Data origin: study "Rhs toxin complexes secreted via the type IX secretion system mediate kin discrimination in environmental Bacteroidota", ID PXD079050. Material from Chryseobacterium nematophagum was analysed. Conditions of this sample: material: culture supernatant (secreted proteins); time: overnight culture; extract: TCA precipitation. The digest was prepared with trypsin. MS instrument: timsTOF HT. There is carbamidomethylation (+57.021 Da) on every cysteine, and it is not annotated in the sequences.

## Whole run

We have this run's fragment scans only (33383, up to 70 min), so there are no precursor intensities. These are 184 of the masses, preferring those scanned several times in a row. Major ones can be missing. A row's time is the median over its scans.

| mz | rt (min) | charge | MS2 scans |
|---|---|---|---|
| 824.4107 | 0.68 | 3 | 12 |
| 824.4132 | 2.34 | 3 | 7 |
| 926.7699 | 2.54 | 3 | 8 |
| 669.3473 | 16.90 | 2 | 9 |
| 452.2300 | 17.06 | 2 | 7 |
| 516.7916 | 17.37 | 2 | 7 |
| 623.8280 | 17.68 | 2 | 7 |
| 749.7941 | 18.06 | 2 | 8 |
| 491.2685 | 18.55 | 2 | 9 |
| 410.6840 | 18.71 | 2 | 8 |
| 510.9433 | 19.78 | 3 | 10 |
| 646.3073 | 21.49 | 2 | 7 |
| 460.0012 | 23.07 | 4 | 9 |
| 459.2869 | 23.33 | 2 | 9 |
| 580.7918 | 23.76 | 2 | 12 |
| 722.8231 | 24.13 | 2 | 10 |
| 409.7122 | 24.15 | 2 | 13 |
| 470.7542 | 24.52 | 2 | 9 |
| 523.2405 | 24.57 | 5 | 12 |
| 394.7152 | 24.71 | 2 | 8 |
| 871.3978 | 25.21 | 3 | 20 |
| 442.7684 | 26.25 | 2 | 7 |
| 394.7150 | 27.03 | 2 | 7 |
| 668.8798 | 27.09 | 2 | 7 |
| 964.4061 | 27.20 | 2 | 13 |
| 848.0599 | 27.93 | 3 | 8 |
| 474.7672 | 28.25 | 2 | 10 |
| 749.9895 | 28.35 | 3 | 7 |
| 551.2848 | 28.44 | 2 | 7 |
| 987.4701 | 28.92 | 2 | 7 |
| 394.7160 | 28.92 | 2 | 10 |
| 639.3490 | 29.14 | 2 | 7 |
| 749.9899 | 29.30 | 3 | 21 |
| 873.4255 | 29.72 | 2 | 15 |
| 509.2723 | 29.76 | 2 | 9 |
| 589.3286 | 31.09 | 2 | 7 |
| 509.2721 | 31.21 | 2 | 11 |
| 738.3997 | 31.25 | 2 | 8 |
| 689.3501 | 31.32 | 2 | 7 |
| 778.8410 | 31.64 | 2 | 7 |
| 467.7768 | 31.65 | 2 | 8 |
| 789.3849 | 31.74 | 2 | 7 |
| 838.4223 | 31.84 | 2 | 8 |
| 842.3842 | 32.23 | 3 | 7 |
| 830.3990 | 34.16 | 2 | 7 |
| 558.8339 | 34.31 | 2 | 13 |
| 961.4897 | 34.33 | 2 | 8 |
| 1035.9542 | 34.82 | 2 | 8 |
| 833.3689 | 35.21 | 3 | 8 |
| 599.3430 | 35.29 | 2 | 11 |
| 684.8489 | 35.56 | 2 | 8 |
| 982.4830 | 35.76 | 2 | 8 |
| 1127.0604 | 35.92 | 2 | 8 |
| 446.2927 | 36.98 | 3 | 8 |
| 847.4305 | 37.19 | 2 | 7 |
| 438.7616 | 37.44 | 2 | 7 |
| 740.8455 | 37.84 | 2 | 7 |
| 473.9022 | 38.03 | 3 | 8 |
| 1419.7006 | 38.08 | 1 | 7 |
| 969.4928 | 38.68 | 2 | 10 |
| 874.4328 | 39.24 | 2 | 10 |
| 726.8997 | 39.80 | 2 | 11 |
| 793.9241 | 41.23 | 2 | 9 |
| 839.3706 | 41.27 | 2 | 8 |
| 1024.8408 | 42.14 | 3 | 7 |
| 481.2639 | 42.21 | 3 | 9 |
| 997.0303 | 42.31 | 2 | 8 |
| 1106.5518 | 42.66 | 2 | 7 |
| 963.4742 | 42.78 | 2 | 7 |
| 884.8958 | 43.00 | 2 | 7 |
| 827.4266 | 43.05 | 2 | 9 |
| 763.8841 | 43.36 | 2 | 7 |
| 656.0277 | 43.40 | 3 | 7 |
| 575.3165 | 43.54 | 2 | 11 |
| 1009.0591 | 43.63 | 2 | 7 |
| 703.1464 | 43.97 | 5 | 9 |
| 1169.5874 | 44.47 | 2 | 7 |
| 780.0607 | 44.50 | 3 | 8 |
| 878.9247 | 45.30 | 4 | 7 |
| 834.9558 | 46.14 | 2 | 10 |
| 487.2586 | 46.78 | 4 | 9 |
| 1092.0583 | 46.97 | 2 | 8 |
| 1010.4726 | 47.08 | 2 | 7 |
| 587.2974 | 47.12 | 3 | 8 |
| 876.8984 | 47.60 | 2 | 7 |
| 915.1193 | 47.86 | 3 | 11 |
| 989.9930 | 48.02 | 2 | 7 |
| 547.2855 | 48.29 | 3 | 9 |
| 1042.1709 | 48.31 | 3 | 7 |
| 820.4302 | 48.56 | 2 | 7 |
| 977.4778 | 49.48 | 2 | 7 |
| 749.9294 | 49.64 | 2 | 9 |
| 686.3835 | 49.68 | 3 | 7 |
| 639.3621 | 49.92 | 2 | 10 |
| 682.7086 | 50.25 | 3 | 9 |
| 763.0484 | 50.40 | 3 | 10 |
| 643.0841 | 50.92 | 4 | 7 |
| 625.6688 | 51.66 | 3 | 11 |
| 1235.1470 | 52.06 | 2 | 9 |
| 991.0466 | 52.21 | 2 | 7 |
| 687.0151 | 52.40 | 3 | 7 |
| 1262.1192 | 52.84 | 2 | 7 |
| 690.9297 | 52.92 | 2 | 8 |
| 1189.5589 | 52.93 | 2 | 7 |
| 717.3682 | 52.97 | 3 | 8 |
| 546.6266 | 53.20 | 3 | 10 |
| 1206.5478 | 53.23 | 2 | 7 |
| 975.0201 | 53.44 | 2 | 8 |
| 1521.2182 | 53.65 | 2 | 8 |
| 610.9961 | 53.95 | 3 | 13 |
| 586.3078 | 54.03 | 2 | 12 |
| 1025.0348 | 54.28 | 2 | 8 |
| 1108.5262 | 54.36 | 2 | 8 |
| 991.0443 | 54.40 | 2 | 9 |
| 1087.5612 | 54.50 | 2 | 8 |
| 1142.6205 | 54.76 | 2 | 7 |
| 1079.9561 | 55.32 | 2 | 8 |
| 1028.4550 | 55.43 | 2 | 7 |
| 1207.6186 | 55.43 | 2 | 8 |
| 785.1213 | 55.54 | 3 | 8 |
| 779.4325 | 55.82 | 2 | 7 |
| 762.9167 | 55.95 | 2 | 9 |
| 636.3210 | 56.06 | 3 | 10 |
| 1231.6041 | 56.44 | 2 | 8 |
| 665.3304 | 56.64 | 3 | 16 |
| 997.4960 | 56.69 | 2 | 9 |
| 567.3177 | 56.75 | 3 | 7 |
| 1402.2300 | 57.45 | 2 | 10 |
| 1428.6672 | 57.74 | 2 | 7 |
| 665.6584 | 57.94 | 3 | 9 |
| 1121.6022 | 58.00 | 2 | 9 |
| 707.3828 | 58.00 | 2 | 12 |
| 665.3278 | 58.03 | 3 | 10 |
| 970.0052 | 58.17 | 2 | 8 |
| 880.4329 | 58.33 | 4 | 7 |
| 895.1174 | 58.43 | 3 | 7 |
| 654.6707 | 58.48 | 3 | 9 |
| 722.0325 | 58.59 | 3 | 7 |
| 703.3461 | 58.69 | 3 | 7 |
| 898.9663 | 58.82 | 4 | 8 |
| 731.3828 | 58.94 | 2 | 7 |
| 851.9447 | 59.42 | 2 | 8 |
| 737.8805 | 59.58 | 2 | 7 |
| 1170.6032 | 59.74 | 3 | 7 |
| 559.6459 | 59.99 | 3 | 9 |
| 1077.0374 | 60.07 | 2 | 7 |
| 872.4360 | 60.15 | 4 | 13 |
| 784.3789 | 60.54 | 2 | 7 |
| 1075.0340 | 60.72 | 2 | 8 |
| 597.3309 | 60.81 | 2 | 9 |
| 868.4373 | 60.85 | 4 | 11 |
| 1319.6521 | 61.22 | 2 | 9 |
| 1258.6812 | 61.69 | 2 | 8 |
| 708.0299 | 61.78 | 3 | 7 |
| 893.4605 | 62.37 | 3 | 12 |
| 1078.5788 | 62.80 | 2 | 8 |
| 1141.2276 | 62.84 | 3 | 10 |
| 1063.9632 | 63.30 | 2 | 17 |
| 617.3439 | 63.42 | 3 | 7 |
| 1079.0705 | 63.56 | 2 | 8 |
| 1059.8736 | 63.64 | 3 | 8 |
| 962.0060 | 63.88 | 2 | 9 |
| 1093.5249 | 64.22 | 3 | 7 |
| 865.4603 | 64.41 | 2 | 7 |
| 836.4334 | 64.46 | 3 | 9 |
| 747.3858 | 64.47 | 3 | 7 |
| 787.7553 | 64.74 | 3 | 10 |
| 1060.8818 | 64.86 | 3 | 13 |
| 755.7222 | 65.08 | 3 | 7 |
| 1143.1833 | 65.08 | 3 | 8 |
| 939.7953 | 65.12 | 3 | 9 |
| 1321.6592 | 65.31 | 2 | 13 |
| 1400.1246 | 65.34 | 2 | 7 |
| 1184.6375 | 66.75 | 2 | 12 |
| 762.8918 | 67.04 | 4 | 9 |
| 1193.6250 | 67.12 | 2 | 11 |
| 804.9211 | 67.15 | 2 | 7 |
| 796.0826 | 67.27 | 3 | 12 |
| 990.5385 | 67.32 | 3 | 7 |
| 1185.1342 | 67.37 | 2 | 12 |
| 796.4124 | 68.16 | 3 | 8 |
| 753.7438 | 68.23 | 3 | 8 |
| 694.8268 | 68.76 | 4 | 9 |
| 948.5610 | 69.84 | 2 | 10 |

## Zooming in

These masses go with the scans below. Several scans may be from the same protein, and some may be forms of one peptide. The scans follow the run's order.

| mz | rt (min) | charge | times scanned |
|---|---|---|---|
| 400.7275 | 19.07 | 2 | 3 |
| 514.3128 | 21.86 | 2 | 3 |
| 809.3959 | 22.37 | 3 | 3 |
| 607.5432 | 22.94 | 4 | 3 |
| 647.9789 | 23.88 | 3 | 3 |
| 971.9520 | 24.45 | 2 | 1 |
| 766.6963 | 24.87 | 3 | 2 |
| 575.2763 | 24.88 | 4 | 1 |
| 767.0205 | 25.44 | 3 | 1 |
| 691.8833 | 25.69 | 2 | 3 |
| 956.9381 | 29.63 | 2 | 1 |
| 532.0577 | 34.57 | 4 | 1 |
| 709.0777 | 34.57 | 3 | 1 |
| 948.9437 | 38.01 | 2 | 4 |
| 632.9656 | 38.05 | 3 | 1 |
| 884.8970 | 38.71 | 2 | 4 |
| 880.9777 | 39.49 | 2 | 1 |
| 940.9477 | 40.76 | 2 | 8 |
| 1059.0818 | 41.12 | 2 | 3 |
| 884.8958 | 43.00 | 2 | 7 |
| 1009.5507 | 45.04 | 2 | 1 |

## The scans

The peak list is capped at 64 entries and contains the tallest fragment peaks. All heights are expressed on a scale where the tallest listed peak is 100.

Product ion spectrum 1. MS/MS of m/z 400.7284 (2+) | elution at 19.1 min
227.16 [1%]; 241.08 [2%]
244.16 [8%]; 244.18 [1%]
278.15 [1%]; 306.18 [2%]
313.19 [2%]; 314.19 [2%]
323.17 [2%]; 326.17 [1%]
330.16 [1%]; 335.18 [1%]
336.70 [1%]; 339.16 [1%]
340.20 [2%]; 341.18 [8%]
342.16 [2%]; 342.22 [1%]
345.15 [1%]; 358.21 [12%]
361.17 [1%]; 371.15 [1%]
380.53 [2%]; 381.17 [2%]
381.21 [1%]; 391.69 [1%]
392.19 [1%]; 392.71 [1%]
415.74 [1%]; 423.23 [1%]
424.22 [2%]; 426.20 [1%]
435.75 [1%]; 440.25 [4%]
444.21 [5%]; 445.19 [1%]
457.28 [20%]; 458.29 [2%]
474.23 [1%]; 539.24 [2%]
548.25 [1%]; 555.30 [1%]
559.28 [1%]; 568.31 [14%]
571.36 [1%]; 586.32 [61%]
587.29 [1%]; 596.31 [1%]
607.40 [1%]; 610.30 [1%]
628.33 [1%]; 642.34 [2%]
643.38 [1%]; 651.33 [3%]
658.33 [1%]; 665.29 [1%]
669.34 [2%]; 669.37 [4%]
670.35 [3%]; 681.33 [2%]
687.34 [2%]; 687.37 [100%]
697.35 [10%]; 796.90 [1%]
Assignment: LTEVNPK
Posterior probability: 99%
Other contenders: none close
From: Uncharacterized protein (D1632_12990, A0A3M7L968)
Annotation: 244.16 y_2+, 326.17 b_3-H2O+, 340.20 y_3-H2O+, 341.18 y_3-NH3+, 358.21 y_3+, 440.25 y_4-NH3+, 444.21 internal-TEVN, 457.28 y_4+, 568.31 y_5-H2O+, 586.32 y_5+, 687.37 y_6+

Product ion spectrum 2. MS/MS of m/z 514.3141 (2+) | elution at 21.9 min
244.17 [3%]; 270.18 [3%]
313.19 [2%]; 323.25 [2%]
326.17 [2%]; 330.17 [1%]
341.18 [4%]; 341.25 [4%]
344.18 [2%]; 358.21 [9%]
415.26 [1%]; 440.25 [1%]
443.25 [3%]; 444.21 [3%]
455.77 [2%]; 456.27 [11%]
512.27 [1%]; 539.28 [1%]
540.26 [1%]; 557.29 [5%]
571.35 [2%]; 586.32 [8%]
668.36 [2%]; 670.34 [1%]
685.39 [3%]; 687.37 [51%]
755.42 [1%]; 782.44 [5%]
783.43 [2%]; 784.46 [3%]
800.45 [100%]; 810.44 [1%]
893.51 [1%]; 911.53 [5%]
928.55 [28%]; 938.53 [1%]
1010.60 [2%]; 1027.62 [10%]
Compared with scan 1, this peptide measures about 227.17 Da heavier. Recurring here: that scan's y_2+, y_3+, y_5+ and y_6+.
Assignment: VKLTEVNPK
Posterior probability: 99%
Other contenders: none close
From: Uncharacterized protein (D1632_12990, A0A3M7L968)
Annotation: 244.17 y_2+, 323.25 b_3-H2O+, 326.17 internal-LTE-H2O, 330.17 internal-TEV, 341.18 y_3-NH3+, 341.25 b_3+, 344.18 internal-LTE, 358.21 y_3+, 440.25 y_4-NH3+, 443.25 internal-LTEV, 444.21 internal-TEVN, 455.77 y_8-H2O++, 571.35 b_5+, 586.32 y_5+, 670.34 y_6-NH3+, 687.37 y_6+, 782.44 y_7-H2O+, 783.43 y_7-NH3+, 784.46 b_7+, 800.45 y_7+, 911.53 y_8-NH3+, 928.55 y_8+, 1027.62 precursor+

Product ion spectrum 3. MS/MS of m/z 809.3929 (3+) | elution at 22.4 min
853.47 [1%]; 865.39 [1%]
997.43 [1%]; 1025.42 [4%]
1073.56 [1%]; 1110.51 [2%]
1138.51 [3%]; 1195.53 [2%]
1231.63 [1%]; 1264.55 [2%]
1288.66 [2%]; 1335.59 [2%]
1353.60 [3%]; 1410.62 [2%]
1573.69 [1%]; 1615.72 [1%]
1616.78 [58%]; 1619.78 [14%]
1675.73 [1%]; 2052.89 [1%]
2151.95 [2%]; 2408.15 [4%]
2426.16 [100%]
Assignment: VGGDRDAHGCIGSAGYTYSQVKK
Posterior probability: 90%
Other contenders: none close
From: Uncharacterized protein (D1632_12990, A0A3M7L968)
Annotation: 853.47 y_7+, 865.39 b_9+, 997.43 a_10+, 1025.42 b_10+, 1073.56 y_9+, 1110.51 a_11+, 1138.51 b_11+, 1195.53 b_12+, 1231.63 y_11+, 1264.55 b_13-H2O+, 1288.66 y_12+, 1335.59 b_14-H2O+, 1353.60 b_14+, 1410.62 b_15+, 1573.69 b_16+, 2052.89 b_20+, 2151.95 b_21+, 2426.16 precursor+

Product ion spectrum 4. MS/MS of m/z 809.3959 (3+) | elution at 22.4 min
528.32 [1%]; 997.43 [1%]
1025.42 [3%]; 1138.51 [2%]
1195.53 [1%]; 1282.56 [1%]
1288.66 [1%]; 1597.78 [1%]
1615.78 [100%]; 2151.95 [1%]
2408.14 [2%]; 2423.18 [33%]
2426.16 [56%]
The same precursor as scan 3 and at about the same time. Shared peaks include that scan's b_10+, b_11+, b_12+, b_21+ and y_12+.
Assignment: VGGDRDAHGCIGSAGYTYSQVKK
Posterior probability: 60%
Other contenders: none close
From: Uncharacterized protein (D1632_12990, A0A3M7L968), if the peptide is right
Annotation: 997.43 a_10+, 1025.42 b_10+, 1138.51 b_11+, 1195.53 b_12+, 1282.56 b_13+, 1288.66 y_12+, 2151.95 b_21+, 2426.16 precursor+

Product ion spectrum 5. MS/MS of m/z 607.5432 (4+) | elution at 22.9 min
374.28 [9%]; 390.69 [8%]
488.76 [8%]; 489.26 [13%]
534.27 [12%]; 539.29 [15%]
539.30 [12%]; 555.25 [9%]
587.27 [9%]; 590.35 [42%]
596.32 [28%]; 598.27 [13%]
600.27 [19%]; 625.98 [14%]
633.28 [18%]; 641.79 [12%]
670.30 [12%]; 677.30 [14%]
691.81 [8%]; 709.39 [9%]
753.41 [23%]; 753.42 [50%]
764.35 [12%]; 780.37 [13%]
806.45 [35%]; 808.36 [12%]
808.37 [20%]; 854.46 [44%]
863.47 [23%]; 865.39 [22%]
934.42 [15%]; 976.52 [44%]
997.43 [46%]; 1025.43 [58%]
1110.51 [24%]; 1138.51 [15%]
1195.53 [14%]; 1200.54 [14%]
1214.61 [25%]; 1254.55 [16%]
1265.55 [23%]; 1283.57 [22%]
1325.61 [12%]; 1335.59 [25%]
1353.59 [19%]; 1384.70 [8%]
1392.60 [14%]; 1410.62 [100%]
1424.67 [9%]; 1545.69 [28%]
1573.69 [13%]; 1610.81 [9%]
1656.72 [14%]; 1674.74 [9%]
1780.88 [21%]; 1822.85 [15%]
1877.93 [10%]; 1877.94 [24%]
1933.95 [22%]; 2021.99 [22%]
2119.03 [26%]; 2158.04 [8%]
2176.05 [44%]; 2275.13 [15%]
Relative to scan 3, this peptide measures about 0.99 Da heavier. Recurring here: that scan's b_9+, b_10+, b_11+, b_12+, b_14+, b_15+ and b_16+. Shifted by that mass: that scan's y_7+ to 854.46.
Assignment: VGGDRDAHGCIGSAGYTYSQ[Deamidated]VKK
Posterior probability: 65%
Other contenders: none close
From: Uncharacterized protein (D1632_12990, A0A3M7L968), if the peptide is right
Annotation: 374.28 y_3+, 590.35 y_5+, 598.27 b_12++, 600.27 b_6+, 633.28 b_13-NH3++, 641.79 b_13++, 677.30 b_14++, 753.42 y_6+, 780.37 a_8+, 808.37 b_8+, 854.46 y_7+, 865.39 b_9+, 997.43 a_10+, 1025.43 b_10+, 1110.51 a_11+, 1138.51 b_11+, 1195.53 b_12+, 1214.61 y_11-H2O+, 1325.61 a_14+, 1335.59 b_14-H2O+, 1353.59 b_14+, 1384.70 y_13-H2O+, 1392.60 b_15-H2O+, 1410.62 b_15+, 1545.69 a_16+, 1573.69 b_16+, 1656.72 b_17-H2O+, 1674.74 b_17+

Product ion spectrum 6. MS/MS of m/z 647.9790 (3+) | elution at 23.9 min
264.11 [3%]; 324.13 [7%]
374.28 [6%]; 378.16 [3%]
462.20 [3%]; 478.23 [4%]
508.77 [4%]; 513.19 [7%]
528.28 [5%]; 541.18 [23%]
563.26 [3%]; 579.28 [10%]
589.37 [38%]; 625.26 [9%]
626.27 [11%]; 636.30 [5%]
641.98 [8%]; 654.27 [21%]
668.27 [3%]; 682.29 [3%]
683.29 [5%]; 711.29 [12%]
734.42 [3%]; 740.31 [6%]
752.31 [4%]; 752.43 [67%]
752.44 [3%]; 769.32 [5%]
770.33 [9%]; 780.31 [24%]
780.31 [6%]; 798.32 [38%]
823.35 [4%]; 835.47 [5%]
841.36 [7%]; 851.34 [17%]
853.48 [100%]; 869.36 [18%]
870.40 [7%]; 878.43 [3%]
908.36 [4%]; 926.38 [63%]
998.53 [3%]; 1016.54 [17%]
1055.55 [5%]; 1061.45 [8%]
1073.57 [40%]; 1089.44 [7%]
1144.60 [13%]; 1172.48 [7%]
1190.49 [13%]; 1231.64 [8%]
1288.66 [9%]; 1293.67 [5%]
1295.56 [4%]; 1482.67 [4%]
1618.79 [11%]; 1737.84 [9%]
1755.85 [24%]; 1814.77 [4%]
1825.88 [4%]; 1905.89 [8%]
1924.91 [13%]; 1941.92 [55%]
Against scan 3, this peptide measures about 484.24 Da lighter. Shared peaks include that scan's y_7+, y_9+, y_11+ and y_12+. Shifted by that mass: that scan's b_10+ to 541.18 (b_5+ here), b_11+ to 654.27 (b_6+ here), b_12+ to 711.29 (b_7+ here), b_14+ to 869.36 (b_9+ here), b_15+ to 926.38 (b_10+ here).
Assignment: DAHGCIGSAGYTYSQVKK
Posterior probability: 99%
Other contenders: none close
From: Uncharacterized protein (D1632_12990, A0A3M7L968)
Annotation: 324.13 b_3+, 374.28 y_3+, 478.23 internal-YSQV, 508.77 y_8++, 513.19 a_5+, 528.28 y_9-H2O++, 541.18 b_5+, 589.37 y_5+, 626.27 a_6+, 641.98 precursor-H2O+++, 654.27 b_6+, 668.27 b_13-H2O++, 683.29 a_7+, 711.29 b_7+, 734.42 y_6-H2O+, 752.43 y_6+, 770.33 a_8+, 780.31 b_8-H2O+, 798.32 b_8+, 835.47 y_7-H2O+, 841.36 a_9+, 851.34 b_9-H2O+, 853.48 y_7+, 869.36 b_9+, 878.43 y_16++, 908.36 b_10-H2O+, 926.38 b_10+, 998.53 y_8-H2O+, 1016.54 y_8+, 1055.55 y_9-H2O+, 1061.45 a_11+, 1073.57 y_9+, 1089.44 b_11+, 1144.60 y_10+, 1172.48 b_12-H2O+, 1190.49 b_12+, 1231.64 y_11+, 1288.66 y_12+, 1618.79 y_15+, 1737.84 y_16-H2O+, 1755.85 y_16+, 1941.92 precursor+

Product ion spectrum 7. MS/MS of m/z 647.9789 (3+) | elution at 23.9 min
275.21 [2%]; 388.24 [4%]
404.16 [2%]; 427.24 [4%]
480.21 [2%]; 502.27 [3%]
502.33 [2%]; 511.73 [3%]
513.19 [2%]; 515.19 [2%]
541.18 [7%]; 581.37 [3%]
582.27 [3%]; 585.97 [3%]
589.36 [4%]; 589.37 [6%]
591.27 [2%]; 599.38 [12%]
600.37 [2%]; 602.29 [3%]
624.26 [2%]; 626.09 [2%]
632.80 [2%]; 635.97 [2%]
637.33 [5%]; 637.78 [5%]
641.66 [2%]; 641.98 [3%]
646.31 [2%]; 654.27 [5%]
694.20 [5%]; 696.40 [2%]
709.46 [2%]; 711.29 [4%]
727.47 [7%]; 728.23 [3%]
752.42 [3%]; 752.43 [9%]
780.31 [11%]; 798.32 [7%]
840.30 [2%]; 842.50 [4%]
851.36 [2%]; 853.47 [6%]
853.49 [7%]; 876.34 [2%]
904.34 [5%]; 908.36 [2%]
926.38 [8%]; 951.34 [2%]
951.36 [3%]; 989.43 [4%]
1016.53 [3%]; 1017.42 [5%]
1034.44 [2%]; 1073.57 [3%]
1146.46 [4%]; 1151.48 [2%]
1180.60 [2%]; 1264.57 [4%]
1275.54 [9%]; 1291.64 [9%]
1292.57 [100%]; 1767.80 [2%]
The same precursor as scan 6 and at about the same time. Shared peaks include scan 6's b_7+, b_8+, b_10+, y_5+, y_6+, y_7+, y_8+ and y_9+.
Assignment: DAHGCIGSAGYTYSQVKK
Posterior probability: 99%
Other contenders: none close
From: Uncharacterized protein (D1632_12990, A0A3M7L968)
Annotation: 275.21 y_2+, 427.24 y_7++, 480.21 internal-TYSQ, 541.18 b_5+, 589.37 y_5+, 641.98 precursor-H2O+++, 654.27 b_6+, 711.29 b_7+, 752.43 y_6+, 780.31 b_8-H2O+, 798.32 b_8+, 851.36 b_9-H2O+, 853.47 y_7+, 908.36 b_10-H2O+, 926.38 b_10+, 1016.53 y_8+, 1073.57 y_9+

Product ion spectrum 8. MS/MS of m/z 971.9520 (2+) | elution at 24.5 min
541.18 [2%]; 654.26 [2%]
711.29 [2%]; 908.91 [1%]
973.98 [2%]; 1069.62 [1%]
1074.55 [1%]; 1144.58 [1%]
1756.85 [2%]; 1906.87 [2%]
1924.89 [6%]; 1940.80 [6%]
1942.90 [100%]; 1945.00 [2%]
Against scan 6, the neutral mass is about 0.97 Da heavier. Shared peaks include scan 6's b_5+, b_6+ and b_7+. Shifted by that mass: scan 6's y_9+ to 1074.55, y_16+ to 1756.85.
Assignment: DAHGCIGSAGYTYSQ[Deamidated]VKK
Posterior probability: 75%
Other contenders: none close
From: Uncharacterized protein (D1632_12990, A0A3M7L968), if the peptide is right
Annotation: 541.18 b_5+, 654.26 b_6+, 711.29 b_7+, 1074.55 y_9+, 1756.85 y_16+, 1942.90 precursor+

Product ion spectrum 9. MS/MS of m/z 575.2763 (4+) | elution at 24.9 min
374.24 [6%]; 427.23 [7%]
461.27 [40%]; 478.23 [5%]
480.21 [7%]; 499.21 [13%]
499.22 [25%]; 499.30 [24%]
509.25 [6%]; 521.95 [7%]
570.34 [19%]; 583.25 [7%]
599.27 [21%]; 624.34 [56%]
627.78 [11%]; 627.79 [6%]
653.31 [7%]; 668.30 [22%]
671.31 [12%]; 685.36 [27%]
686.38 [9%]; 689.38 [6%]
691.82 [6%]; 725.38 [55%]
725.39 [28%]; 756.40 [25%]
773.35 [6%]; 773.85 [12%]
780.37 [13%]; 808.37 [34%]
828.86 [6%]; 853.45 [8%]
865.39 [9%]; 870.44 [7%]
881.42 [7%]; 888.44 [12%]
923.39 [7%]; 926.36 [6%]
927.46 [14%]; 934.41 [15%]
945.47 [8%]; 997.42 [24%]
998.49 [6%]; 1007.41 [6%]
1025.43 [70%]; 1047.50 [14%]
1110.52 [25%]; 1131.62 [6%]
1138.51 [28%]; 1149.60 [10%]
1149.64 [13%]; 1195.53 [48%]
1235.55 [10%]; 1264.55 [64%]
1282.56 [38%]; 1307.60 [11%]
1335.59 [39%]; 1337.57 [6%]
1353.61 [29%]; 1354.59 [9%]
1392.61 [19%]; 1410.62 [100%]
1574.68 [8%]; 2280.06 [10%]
Relative to scan 3, the neutral mass is about 128.08 Da lighter. The peaks in common include scan 3's b_9+, b_10+, b_11+, b_12+, b_14+ and b_15+. Shifted by that mass: scan 3's y_7+ to 725.38 (y_6+ here), y_9+ to 945.47 (y_8+ here).
Assignment: VGGDRDAHGCIGSAGYTYSQVK
Posterior probability: 99%
Other contenders: none close
From: Uncharacterized protein (D1632_12990, A0A3M7L968)
Annotation: 374.24 y_3+, 461.27 y_4+, 478.23 internal-YSQV, 480.21 internal-TYSQ, 583.25 b_6-NH3+, 624.34 y_5+, 653.31 b_7-H2O+, 668.30 b_14-H2O++, 671.31 b_7+, 725.38 y_6+, 780.37 a_8+, 808.37 b_8+, 828.86 b_17-H2O++, 865.39 b_9+, 870.44 y_7-H2O+, 888.44 y_7+, 927.46 y_8-H2O+, 945.47 y_8+, 998.49 y_9-H2O+, 1007.41 b_10-H2O+, 1025.43 b_10+, 1110.52 a_11+, 1138.51 b_11+, 1195.53 b_12+, 1264.55 b_13-H2O+, 1282.56 b_13+, 1335.59 b_14-H2O+, 1353.61 b_14+, 1392.61 b_15-H2O+, 1410.62 b_15+

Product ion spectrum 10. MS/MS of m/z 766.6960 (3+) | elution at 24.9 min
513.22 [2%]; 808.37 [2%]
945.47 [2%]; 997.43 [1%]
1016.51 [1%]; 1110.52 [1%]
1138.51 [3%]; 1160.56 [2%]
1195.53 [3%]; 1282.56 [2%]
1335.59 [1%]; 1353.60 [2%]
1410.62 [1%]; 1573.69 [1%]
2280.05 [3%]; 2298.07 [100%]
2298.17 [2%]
Same neutral mass as scan 9, in a different charge state and at about the same time. Shared peaks include scan 9's b_8+, b_11+, b_12+, b_13+, b_14+, b_15+ and y_8+.
Assignment: VGGDRDAHGCIGSAGYTYSQVK
Posterior probability: 90%
Other contenders: none close
From: Uncharacterized protein (D1632_12990, A0A3M7L968)
Annotation: 513.22 b_10++, 808.37 b_8+, 945.47 y_8+, 1016.51 y_9+, 1110.52 a_11+, 1138.51 b_11+, 1160.56 y_11+, 1195.53 b_12+, 1282.56 b_13+, 1335.59 b_14-H2O+, 1353.60 b_14+, 1410.62 b_15+, 1573.69 b_16+, 2298.07 precursor+

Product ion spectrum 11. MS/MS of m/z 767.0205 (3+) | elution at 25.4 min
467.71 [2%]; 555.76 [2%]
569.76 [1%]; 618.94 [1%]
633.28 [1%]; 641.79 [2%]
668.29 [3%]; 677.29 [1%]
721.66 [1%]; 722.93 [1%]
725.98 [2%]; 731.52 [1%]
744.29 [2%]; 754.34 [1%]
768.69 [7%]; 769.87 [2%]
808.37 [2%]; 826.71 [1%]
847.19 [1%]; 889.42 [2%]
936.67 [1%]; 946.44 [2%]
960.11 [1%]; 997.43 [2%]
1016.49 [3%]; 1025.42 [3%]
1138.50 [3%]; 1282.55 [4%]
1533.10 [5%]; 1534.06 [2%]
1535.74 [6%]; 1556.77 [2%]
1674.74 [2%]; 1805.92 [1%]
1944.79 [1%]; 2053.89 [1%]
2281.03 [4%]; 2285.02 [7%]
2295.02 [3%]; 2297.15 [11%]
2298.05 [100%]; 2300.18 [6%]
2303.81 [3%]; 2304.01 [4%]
Compared with scan 9, the neutral mass is about 0.96 Da heavier. Recurring here: scan 9's b_8+, b_10+, b_11+ and b_13+. Moved by the same mass: scan 9's y_7+ to 889.42, y_8+ to 946.44.
Assignment: VGGDRDAHGCIGSAGYTYSQ[Deamidated]VK
Posterior probability: 80%
Other contenders: none close
From: Uncharacterized protein (D1632_12990, A0A3M7L968), if the peptide is right
Annotation: 569.76 b_11++, 633.28 b_13-NH3++, 641.79 b_13++, 668.29 b_14-H2O++, 677.29 b_14++, 808.37 b_8+, 889.42 y_7+, 946.44 y_8+, 1025.42 b_10+, 1138.50 b_11+, 1282.55 b_13+, 1674.74 b_17+, 2053.89 b_20+

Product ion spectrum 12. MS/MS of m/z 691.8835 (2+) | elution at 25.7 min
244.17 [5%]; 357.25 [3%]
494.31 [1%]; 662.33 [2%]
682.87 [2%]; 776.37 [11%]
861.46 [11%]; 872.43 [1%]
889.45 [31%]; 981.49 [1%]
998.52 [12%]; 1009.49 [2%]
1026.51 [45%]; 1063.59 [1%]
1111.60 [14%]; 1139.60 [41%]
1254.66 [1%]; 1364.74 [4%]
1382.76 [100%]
Assignment: no reliable match

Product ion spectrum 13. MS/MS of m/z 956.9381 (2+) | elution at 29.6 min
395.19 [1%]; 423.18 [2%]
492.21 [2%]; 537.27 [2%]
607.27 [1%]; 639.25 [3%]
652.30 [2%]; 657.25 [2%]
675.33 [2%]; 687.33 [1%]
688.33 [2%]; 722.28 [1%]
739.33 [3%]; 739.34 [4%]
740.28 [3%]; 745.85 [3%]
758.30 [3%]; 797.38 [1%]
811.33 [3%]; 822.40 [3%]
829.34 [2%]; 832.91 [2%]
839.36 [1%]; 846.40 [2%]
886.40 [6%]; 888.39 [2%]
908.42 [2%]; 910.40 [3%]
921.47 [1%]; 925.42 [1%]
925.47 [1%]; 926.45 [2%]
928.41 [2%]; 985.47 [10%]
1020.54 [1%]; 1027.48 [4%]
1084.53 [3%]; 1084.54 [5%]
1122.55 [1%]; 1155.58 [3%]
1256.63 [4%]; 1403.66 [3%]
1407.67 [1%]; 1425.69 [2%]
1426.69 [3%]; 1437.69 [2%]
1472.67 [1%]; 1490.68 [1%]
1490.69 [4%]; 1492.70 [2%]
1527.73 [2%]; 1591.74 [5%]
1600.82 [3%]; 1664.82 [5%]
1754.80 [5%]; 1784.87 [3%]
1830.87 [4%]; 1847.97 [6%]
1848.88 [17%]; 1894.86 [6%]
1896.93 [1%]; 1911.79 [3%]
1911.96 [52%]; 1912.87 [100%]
Assignment: ASYTSM[Oxidation]TAVVFSDDM[Oxidation]KK
Posterior probability: 99%
Other contenders: none close
From: Uncharacterized protein (D1632_12990, A0A3M7L968)
Annotation: 395.19 a_4+, 423.18 b_4+, 492.21 b_5-H2O+, 537.27 y_4+, 639.25 b_6-H2O+, 652.30 y_5+, 657.25 b_6+, 675.33 y_6-CH4SO+, 739.33 y_6+, 740.28 b_7-H2O+, 745.85 y_13++, 758.30 b_7+, 811.33 b_8-H2O+, 822.40 y_7-CH4SO+, 829.34 b_8+, 886.40 y_7+, 910.40 b_9-H2O+, 921.47 y_8-CH4SO+, 928.41 b_9+, 985.47 y_8+, 1020.54 y_9-CH4SO+, 1027.48 b_10+, 1084.53 y_9+, 1155.58 y_10+, 1256.63 y_11+, 1403.66 y_12+, 1426.69 y_13-CH4SO+, 1472.67 y_13-H2O+, 1490.69 y_13+, 1591.74 y_14+, 1754.80 y_15+, 1912.87 precursor+

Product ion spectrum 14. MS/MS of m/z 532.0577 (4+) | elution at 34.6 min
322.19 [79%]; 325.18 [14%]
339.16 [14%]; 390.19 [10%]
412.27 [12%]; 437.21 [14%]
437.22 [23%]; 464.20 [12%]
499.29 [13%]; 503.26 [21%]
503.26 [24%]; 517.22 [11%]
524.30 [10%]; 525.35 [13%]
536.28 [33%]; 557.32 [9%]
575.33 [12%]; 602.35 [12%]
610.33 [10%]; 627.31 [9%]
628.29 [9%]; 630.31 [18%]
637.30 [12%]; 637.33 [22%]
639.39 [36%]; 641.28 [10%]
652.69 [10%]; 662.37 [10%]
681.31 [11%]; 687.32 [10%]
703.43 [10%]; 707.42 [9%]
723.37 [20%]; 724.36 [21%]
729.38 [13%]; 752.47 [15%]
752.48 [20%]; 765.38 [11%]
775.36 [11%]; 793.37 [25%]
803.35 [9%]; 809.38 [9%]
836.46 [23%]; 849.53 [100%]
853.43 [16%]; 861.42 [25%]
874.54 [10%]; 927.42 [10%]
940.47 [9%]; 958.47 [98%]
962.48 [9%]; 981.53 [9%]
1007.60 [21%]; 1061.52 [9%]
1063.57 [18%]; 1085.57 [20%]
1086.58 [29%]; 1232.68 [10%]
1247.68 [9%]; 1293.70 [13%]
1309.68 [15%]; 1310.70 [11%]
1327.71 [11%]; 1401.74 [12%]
Assignment: IYDESGKLVLSAPLNIHKK
Posterior probability: 90%
Other contenders: none close
From: T9SS C-terminal target domain-containing protein (D1632_17690, A0A3M7L7F5)
Annotation: 412.27 y_3+, 503.26 b_9++, 525.35 y_4+, 575.33 internal-PLNIH, 639.39 y_5+, 703.43 internal-PLNIHK, 752.48 y_6+, 765.38 a_7+, 775.36 b_7-H2O+, 793.37 b_7+, 849.53 y_7+, 981.53 b_18-NH3++, 1007.60 y_9+

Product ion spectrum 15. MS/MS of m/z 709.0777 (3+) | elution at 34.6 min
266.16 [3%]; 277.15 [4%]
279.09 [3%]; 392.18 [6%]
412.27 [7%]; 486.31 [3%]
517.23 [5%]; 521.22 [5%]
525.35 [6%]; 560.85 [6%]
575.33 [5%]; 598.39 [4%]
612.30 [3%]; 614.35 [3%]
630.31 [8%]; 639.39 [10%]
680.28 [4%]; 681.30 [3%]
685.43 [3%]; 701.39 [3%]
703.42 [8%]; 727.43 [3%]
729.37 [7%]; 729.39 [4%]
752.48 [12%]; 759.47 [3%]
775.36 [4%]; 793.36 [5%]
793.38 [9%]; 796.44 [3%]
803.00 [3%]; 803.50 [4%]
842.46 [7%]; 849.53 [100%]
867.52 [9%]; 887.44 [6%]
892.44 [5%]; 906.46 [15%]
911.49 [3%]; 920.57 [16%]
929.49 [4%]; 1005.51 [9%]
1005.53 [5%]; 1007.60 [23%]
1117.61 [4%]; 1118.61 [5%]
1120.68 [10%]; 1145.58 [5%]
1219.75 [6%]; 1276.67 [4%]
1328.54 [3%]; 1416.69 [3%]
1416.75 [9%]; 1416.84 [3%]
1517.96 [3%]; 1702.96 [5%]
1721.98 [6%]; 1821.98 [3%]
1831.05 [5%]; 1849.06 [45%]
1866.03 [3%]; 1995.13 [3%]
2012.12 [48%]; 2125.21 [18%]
Same neutral mass as scan 14, at another charge and at about the same time. Shared peaks include scan 14's b_7+, y_3+, y_4+, y_5+, y_6+, y_7+ and y_9+.
Assignment: IYDESGKLVLSAPLNIHKK
Posterior probability: 99%
Other contenders: none close
From: T9SS C-terminal target domain-containing protein (D1632_17690, A0A3M7L7F5)
Annotation: 266.16 internal-HK, 277.15 b_2+, 392.18 b_3+, 412.27 y_3+, 521.22 b_4+, 525.35 y_4+, 560.85 y_10++, 575.33 internal-PLNIH, 639.39 y_5+, 703.42 internal-PLNIHK, 752.48 y_6+, 759.47 y_14++, 775.36 b_7-H2O+, 793.38 b_7+, 803.00 y_15++, 803.50 y_15++ iso1, 849.53 y_7+, 867.52 y_16++, 906.46 b_8+, 920.57 y_8+, 1005.53 b_9+, 1007.60 y_9+, 1118.61 b_10+, 1120.68 y_10+, 1219.75 y_11+, 1276.67 b_12+, 1517.96 y_14+, 1831.05 y_17-H2O+, 1849.06 y_17+, 2012.12 y_18+, 2125.21 precursor+

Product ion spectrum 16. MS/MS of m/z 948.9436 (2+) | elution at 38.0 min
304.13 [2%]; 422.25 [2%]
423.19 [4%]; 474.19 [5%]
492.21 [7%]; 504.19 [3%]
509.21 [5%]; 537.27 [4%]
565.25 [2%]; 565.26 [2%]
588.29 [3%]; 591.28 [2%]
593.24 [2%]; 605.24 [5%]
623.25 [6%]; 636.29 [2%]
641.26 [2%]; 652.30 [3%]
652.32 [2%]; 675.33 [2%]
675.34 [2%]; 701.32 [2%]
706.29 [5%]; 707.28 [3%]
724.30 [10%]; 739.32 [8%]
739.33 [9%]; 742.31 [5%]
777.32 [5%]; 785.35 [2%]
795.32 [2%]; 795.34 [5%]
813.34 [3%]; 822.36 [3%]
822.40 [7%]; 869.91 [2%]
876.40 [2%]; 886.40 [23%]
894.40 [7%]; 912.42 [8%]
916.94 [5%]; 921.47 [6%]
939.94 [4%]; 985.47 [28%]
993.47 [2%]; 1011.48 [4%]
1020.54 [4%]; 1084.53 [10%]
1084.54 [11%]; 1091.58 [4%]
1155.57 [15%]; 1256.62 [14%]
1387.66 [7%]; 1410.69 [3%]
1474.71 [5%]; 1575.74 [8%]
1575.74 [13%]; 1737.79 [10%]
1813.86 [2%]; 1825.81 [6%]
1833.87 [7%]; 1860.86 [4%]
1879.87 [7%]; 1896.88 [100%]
Against scan 13, the neutral mass is about 15.99 Da lighter. Shared peaks include that scan's y_4+, y_5+, y_6+, y_7+, y_8+, y_9+, y_10+ and y_11+. Moved by the same mass: scan 13's b_6+ to 641.26, b_7+ to 742.31, b_8+ to 813.34, b_9+ to 912.42, b_10+ to 1011.48.
Assignment: ASYTSMTAVVFSDDM[Oxidation]KK
Posterior probability: 99%
Other contenders: none close
From: Uncharacterized protein (D1632_12990, A0A3M7L968)
Annotation: 304.13 b_3-H2O+, 422.25 y_3+, 423.19 b_4+, 492.21 b_5-H2O+, 537.27 y_4+, 623.25 b_6-H2O+, 641.26 b_6+, 652.30 y_5+, 724.30 b_7-H2O+, 739.33 y_6+, 742.31 b_7+, 785.35 a_8+, 795.34 b_8-H2O+, 813.34 b_8+, 822.40 y_7-CH4SO+, 869.91 y_15++, 886.40 y_7+, 894.40 b_9-H2O+, 912.42 b_9+, 916.94 precursor-CH4SO++, 921.47 y_8-CH4SO+, 939.94 precursor-H2O++, 985.47 y_8+, 993.47 b_10-H2O+, 1011.48 b_10+, 1020.54 y_9-CH4SO+, 1084.53 y_9+, 1091.58 y_10-CH4SO+, 1155.57 y_10+, 1256.62 y_11+, 1387.66 y_12+, 1410.69 y_13-CH4SO+, 1474.71 y_13+, 1575.74 y_14+, 1825.81 y_16+, 1896.88 precursor+

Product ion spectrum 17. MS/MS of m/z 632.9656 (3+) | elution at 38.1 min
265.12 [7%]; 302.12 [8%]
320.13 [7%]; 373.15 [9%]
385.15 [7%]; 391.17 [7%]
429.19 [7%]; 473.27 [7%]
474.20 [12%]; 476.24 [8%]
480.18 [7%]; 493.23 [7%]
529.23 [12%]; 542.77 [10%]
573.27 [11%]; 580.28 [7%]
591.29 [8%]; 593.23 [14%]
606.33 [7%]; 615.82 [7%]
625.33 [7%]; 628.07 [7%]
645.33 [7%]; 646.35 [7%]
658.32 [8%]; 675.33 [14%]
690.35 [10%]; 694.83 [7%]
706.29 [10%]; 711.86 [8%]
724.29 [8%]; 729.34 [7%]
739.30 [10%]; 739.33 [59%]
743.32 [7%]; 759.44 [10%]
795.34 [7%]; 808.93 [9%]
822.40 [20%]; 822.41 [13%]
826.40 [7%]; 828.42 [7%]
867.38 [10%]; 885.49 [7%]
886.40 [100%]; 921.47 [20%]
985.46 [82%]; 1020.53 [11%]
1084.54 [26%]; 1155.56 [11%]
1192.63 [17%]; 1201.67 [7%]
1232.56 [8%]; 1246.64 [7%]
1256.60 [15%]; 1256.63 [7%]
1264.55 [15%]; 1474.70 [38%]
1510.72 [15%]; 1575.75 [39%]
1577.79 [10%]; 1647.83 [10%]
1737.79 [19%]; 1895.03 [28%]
The same neutral mass as scan 16, at another charge and at about the same time. Shared peaks include that scan's y_6+, y_7+, y_8+, y_9+, y_10+, y_11+, y_13+ and y_14+.
Assignment: ASYTSMTAVVFSDDM[Oxidation]KK
Posterior probability: 99%
Other contenders: none close
From: Uncharacterized protein (D1632_12990, A0A3M7L968)
Annotation: 391.17 internal-DM[Oxidation]K, 493.23 y_8++, 542.77 y_9++, 675.33 y_6-CH4SO+, 724.29 b_7-H2O+, 729.34 y_13-NH3++, 739.33 y_6+, 795.34 b_8-H2O+, 822.40 y_7-CH4SO+, 867.38 b_16-NH3++, 886.40 y_7+, 921.47 y_8-CH4SO+, 985.46 y_8+, 1020.53 y_9-CH4SO+, 1084.54 y_9+, 1155.56 y_10+, 1192.63 y_11-CH4SO+, 1256.63 y_11+, 1474.70 y_13+, 1575.75 y_14+

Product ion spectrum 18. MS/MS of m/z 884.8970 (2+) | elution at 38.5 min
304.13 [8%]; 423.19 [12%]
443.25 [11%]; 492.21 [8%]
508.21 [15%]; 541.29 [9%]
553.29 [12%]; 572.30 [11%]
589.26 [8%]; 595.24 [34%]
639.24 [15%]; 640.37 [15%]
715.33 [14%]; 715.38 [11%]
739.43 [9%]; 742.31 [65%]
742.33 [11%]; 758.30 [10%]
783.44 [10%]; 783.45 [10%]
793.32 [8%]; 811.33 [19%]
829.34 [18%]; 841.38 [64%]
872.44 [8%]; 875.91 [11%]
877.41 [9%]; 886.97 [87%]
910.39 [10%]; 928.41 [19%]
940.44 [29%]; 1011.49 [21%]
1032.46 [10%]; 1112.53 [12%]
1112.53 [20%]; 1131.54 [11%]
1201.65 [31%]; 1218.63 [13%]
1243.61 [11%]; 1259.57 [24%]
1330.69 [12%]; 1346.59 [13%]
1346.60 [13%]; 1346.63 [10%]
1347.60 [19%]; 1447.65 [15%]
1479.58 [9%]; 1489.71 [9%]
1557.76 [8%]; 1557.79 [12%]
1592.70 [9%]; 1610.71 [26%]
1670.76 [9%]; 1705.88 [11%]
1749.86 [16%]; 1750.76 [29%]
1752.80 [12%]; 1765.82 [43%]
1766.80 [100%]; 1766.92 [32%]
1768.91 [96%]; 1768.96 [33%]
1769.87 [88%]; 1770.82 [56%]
Against scan 16, the neutral mass is about 128.09 Da lighter. Recurring here: that scan's b_4+. Shifted by that mass: that scan's y_12+ to 1259.57 (y_11+ here), y_13+ to 1346.60 (y_12+ here), y_14+ to 1447.65 (y_13+ here).
Assignment: ASYTSM[Oxidation]TAVVFSDDMK
Posterior probability: 99%
Other contenders: none close
From: Uncharacterized protein (D1632_12990, A0A3M7L968)
Annotation: 304.13 b_3-H2O+, 423.19 b_4+, 492.21 b_5-H2O+, 508.21 y_4+, 595.24 y_5+, 639.24 b_6-H2O+, 715.33 y_13-H2O++, 742.31 y_6+, 758.30 b_7+, 811.33 b_8-H2O+, 829.34 b_8+, 841.38 y_7+, 910.39 b_9-H2O+, 928.41 b_9+, 940.44 y_8+, 1011.49 y_9+, 1112.53 y_10+, 1259.57 y_11+, 1346.60 y_12+, 1347.60 y_12+ iso1, 1447.65 y_13+, 1592.70 y_14-H2O+, 1610.71 y_14+

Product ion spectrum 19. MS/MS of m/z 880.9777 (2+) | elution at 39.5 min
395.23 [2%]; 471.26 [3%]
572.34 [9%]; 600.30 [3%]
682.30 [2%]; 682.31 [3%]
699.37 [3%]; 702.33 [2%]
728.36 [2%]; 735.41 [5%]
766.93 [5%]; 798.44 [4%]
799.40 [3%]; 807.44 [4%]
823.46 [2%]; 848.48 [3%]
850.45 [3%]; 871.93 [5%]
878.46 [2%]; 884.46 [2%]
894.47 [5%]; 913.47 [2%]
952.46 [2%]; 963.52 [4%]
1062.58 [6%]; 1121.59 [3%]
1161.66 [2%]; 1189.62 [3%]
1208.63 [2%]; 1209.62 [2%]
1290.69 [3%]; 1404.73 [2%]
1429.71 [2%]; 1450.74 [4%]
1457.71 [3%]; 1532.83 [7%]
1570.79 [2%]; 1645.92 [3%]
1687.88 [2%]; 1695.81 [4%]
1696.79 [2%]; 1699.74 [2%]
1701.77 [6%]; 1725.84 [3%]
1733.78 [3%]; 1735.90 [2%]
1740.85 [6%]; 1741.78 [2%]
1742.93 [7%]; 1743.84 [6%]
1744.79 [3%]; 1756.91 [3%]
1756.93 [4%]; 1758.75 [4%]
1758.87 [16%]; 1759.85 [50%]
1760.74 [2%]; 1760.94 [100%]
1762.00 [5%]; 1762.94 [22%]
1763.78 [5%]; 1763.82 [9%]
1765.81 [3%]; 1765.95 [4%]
Assignment: DIKNEVVDIYPTQVK
Posterior probability: 99%
Other contenders: none close
From: T9SS C-terminal target domain-containing protein (D1632_17690, A0A3M7L7F5)
Annotation: 471.26 b_4+, 572.34 y_5+, 600.30 b_5+, 699.37 b_6+, 735.41 y_6+, 766.93 y_13++, 798.44 b_7+, 799.40 b_14-NH3++, 823.46 y_14++, 848.48 y_7+, 913.47 b_8+, 963.52 y_8+, 1062.58 y_9+, 1161.66 y_10+, 1189.62 b_10+, 1290.69 y_11+, 1404.73 y_12+, 1532.83 y_13+, 1645.92 y_14+, 1760.94 precursor+

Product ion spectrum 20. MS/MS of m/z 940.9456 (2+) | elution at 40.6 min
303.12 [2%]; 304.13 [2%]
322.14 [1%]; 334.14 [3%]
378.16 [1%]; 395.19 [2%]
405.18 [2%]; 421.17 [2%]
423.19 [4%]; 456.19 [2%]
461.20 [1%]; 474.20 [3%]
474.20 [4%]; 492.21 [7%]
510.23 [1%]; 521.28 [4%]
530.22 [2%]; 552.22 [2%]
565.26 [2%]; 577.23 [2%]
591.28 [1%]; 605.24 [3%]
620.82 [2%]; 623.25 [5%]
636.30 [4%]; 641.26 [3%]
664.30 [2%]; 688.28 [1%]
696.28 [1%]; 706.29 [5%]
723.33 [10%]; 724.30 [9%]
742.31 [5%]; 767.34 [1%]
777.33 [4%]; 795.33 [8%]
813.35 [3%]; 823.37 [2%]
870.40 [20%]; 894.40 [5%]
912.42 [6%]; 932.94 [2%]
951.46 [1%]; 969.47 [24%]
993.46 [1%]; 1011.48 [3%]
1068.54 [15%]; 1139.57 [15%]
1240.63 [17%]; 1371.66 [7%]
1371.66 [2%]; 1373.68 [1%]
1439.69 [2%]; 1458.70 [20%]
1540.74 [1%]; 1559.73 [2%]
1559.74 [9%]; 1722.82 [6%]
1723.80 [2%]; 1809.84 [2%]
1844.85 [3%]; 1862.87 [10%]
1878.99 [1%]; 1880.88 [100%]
Relative to scan 16, this peptide measures about 16.00 Da lighter. Shared peaks include scan 16's b_4+, b_6+, b_7+, b_8+, b_9+ and b_10+. Moved by the same mass: scan 16's y_4+ to 521.28, y_5+ to 636.30, y_6+ to 723.33, y_7+ to 870.40, y_8+ to 969.47.
Assignment: ASYTSMTAVVFSDDMKK
Posterior probability: 99%
Other contenders: none close
From: Uncharacterized protein (D1632_12990, A0A3M7L968)
Annotation: 304.13 b_3-H2O+, 322.14 b_3+, 395.19 a_4+, 405.18 b_4-H2O+, 423.19 b_4+, 492.21 b_5-H2O+, 510.23 b_5+, 521.28 y_4+, 620.82 y_11++, 623.25 b_6-H2O+, 636.30 y_5+, 641.26 b_6+, 723.33 y_6+, 724.30 b_7-H2O+, 742.31 b_7+, 795.33 b_8-H2O+, 813.35 b_8+, 870.40 y_7+, 894.40 b_9-H2O+, 912.42 b_9+, 951.46 y_8-H2O+, 969.47 y_8+, 993.46 b_10-H2O+, 1011.48 b_10+, 1068.54 y_9+, 1139.57 y_10+, 1240.63 y_11+, 1371.66 y_12+, 1458.70 y_13+, 1559.74 y_14+, 1722.82 y_15+, 1809.84 y_16+, 1880.88 precursor+

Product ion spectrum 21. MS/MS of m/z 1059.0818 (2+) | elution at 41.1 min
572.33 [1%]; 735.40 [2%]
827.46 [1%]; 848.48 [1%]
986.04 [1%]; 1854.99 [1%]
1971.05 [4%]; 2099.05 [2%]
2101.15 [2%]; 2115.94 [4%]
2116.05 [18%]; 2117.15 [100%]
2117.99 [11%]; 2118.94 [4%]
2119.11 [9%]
Compared with scan 19, this peptide measures about 356.21 Da heavier. Recurring here: that scan's y_5+, y_6+ and y_7+. Moved by the same mass: that scan's b_4+ to 827.46 (b_7+ here).
Assignment: DIKDIKNEVVDIYPTQVK
Posterior probability: 90%
Other contenders: none close
From: T9SS C-terminal target domain-containing protein (D1632_17690, A0A3M7L7F5)
Annotation: 572.33 y_5+, 735.40 y_6+, 827.46 b_7+, 848.48 y_7+, 986.04 b_17++, 1971.05 b_17+, 2117.15 precursor+

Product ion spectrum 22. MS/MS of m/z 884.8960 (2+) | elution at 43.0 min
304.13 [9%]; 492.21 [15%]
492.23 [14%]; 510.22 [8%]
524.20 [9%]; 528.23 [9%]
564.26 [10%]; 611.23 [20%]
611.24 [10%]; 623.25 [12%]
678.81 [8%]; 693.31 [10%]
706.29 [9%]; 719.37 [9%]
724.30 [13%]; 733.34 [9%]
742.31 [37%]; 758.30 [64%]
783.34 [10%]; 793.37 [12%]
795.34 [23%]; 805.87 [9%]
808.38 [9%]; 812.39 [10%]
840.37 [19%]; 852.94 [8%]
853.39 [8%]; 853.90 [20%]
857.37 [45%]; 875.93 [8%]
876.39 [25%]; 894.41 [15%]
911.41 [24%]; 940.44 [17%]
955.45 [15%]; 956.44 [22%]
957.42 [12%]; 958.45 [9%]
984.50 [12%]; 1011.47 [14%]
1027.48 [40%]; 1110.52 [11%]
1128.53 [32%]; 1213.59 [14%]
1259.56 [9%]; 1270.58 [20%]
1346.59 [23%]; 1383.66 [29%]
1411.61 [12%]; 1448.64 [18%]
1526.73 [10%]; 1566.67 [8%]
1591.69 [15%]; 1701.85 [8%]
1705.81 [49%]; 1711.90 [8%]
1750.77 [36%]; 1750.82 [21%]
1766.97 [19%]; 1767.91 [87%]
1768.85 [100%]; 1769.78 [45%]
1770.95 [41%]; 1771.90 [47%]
Relative to scan 16, the neutral mass is about 128.10 Da lighter. Recurring here: scan 16's b_7+ and b_10+. Moved by the same mass: that scan's y_5+ to 524.20 (y_4+ here), y_6+ to 611.23 (y_5+ here), y_7+ to 758.30 (y_6+ here), y_8+ to 857.37 (y_7+ here), y_9+ to 956.44 (y_8+ here).
Assignment: ASYTSMTAVVFSDDM[Oxidation]K
Posterior probability: 99%
Other contenders: none close
From: Uncharacterized protein (D1632_12990, A0A3M7L968)
Annotation: 304.13 b_3-H2O+, 492.21 b_5-H2O+, 510.22 b_5+, 524.20 y_4+, 611.23 y_5+, 623.25 b_6-H2O+, 724.30 b_7-H2O+, 742.31 b_7+, 758.30 y_6+, 793.37 y_7-CH4SO+, 795.34 b_8-H2O+, 840.37 y_15-H2O++, 857.37 y_7+, 876.39 precursor-NH3++, 894.41 b_9-H2O+, 956.44 y_8+, 1011.47 b_10+, 1027.48 y_9+, 1110.52 y_10-H2O+, 1128.53 y_10+, 1259.56 y_11+, 1346.59 y_12+

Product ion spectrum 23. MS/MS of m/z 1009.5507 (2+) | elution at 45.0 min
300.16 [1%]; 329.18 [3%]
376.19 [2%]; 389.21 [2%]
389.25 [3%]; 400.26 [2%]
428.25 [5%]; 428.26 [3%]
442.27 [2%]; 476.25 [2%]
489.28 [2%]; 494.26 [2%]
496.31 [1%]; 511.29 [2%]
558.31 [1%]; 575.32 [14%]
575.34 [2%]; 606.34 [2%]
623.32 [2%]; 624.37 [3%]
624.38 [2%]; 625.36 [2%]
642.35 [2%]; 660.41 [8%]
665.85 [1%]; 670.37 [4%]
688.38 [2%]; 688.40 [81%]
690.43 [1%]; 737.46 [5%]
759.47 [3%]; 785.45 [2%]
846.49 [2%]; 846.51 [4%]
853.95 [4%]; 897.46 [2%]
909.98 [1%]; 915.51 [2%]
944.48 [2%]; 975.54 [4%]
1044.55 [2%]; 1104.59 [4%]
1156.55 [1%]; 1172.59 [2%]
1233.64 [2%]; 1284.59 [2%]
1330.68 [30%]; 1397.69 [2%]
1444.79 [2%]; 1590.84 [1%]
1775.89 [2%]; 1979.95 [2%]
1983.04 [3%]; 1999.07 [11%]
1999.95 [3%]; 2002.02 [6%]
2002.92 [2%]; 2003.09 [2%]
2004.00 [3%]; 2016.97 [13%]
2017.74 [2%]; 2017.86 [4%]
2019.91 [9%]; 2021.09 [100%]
Assignment: KAEVFLPEQ[Deamidated]ESGSLILTR
Posterior probability: 99%
Other contenders: none close
From: Uncharacterized protein (D1632_12990, A0A3M7L968)
Annotation: 300.16 internal-AEV, 329.18 b_3+, 376.19 internal-EVF, 389.25 y_3+, 428.25 b_4+, 575.32 b_5+, 660.41 a_6+, 665.85 y_12++, 688.40 b_6+, 759.47 y_7+, 785.45 b_7+, 846.51 y_8+, 909.98 y_16++, 975.54 y_9+, 1104.59 y_10+, 1172.59 b_10+, 1233.64 y_11+, 1330.68 y_12+, 1590.84 y_14+

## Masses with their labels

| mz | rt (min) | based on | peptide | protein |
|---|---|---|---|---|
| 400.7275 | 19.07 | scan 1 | LTEVNPK | Uncharacterized protein (A0A3M7L968) |
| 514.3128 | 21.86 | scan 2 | VKLTEVNPK | Uncharacterized protein (A0A3M7L968) |
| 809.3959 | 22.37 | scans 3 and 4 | VGGDRDAHGCIGSAGYTYSQVKK | Uncharacterized protein (A0A3M7L968) |
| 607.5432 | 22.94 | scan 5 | VGGDRDAHGCIGSAGYTYSQ[Deamidated]VKK (uncertain) | Uncharacterized protein (A0A3M7L968), if the peptide is right |
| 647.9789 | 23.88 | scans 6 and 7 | DAHGCIGSAGYTYSQVKK | Uncharacterized protein (A0A3M7L968) |
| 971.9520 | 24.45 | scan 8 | DAHGCIGSAGYTYSQ[Deamidated]VKK (uncertain) | Uncharacterized protein (A0A3M7L968), if the peptide is right |
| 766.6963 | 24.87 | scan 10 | VGGDRDAHGCIGSAGYTYSQVK | Uncharacterized protein (A0A3M7L968) |
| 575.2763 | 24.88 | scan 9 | VGGDRDAHGCIGSAGYTYSQVK | Uncharacterized protein (A0A3M7L968) |
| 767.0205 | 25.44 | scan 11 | VGGDRDAHGCIGSAGYTYSQ[Deamidated]VK (uncertain) | Uncharacterized protein (A0A3M7L968), if the peptide is right |
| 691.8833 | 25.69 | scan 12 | unlabelled | - |
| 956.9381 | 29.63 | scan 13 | ASYTSM[Oxidation]TAVVFSDDM[Oxidation]KK | Uncharacterized protein (A0A3M7L968) |
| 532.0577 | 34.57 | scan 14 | IYDESGKLVLSAPLNIHKK | T9SS C-terminal target domain-containing protein (A0A3M7L7F5) |
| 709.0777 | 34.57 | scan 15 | IYDESGKLVLSAPLNIHKK | T9SS C-terminal target domain-containing protein (A0A3M7L7F5) |
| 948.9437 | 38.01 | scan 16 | ASYTSMTAVVFSDDM[Oxidation]KK | Uncharacterized protein (A0A3M7L968) |
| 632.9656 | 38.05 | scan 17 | ASYTSMTAVVFSDDM[Oxidation]KK | Uncharacterized protein (A0A3M7L968) |
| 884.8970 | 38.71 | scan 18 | ASYTSM[Oxidation]TAVVFSDDMK | Uncharacterized protein (A0A3M7L968) |
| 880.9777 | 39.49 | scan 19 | DIKNEVVDIYPTQVK | T9SS C-terminal target domain-containing protein (A0A3M7L7F5) |
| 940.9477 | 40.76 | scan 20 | ASYTSMTAVVFSDDMKK | Uncharacterized protein (A0A3M7L968) |
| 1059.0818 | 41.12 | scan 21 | DIKDIKNEVVDIYPTQVK | T9SS C-terminal target domain-containing protein (A0A3M7L7F5) |
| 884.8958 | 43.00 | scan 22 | ASYTSMTAVVFSDDM[Oxidation]K | Uncharacterized protein (A0A3M7L968) |
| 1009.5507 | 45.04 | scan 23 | KAEVFLPEQ[Deamidated]ESGSLILTR | Uncharacterized protein (A0A3M7L968) |

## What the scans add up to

- Scans 1, 2, 3, 6, 7, 9, 10, 13, 16, 17, 18, 20, 22 and 23: 8 peptides of Uncharacterized protein (D1632_12990, A0A3M7L968). These scans cover residues 21-43 and 53-95 of its 128 residues. Scans 4, 5, 8 and 11 may belong here too.
- Scans 14, 15, 19 and 21: 3 peptides of T9SS C-terminal target domain-containing protein (D1632_17690, A0A3M7L7F5). These scans cover residues 194-211 and 227-245 of its 275 residues.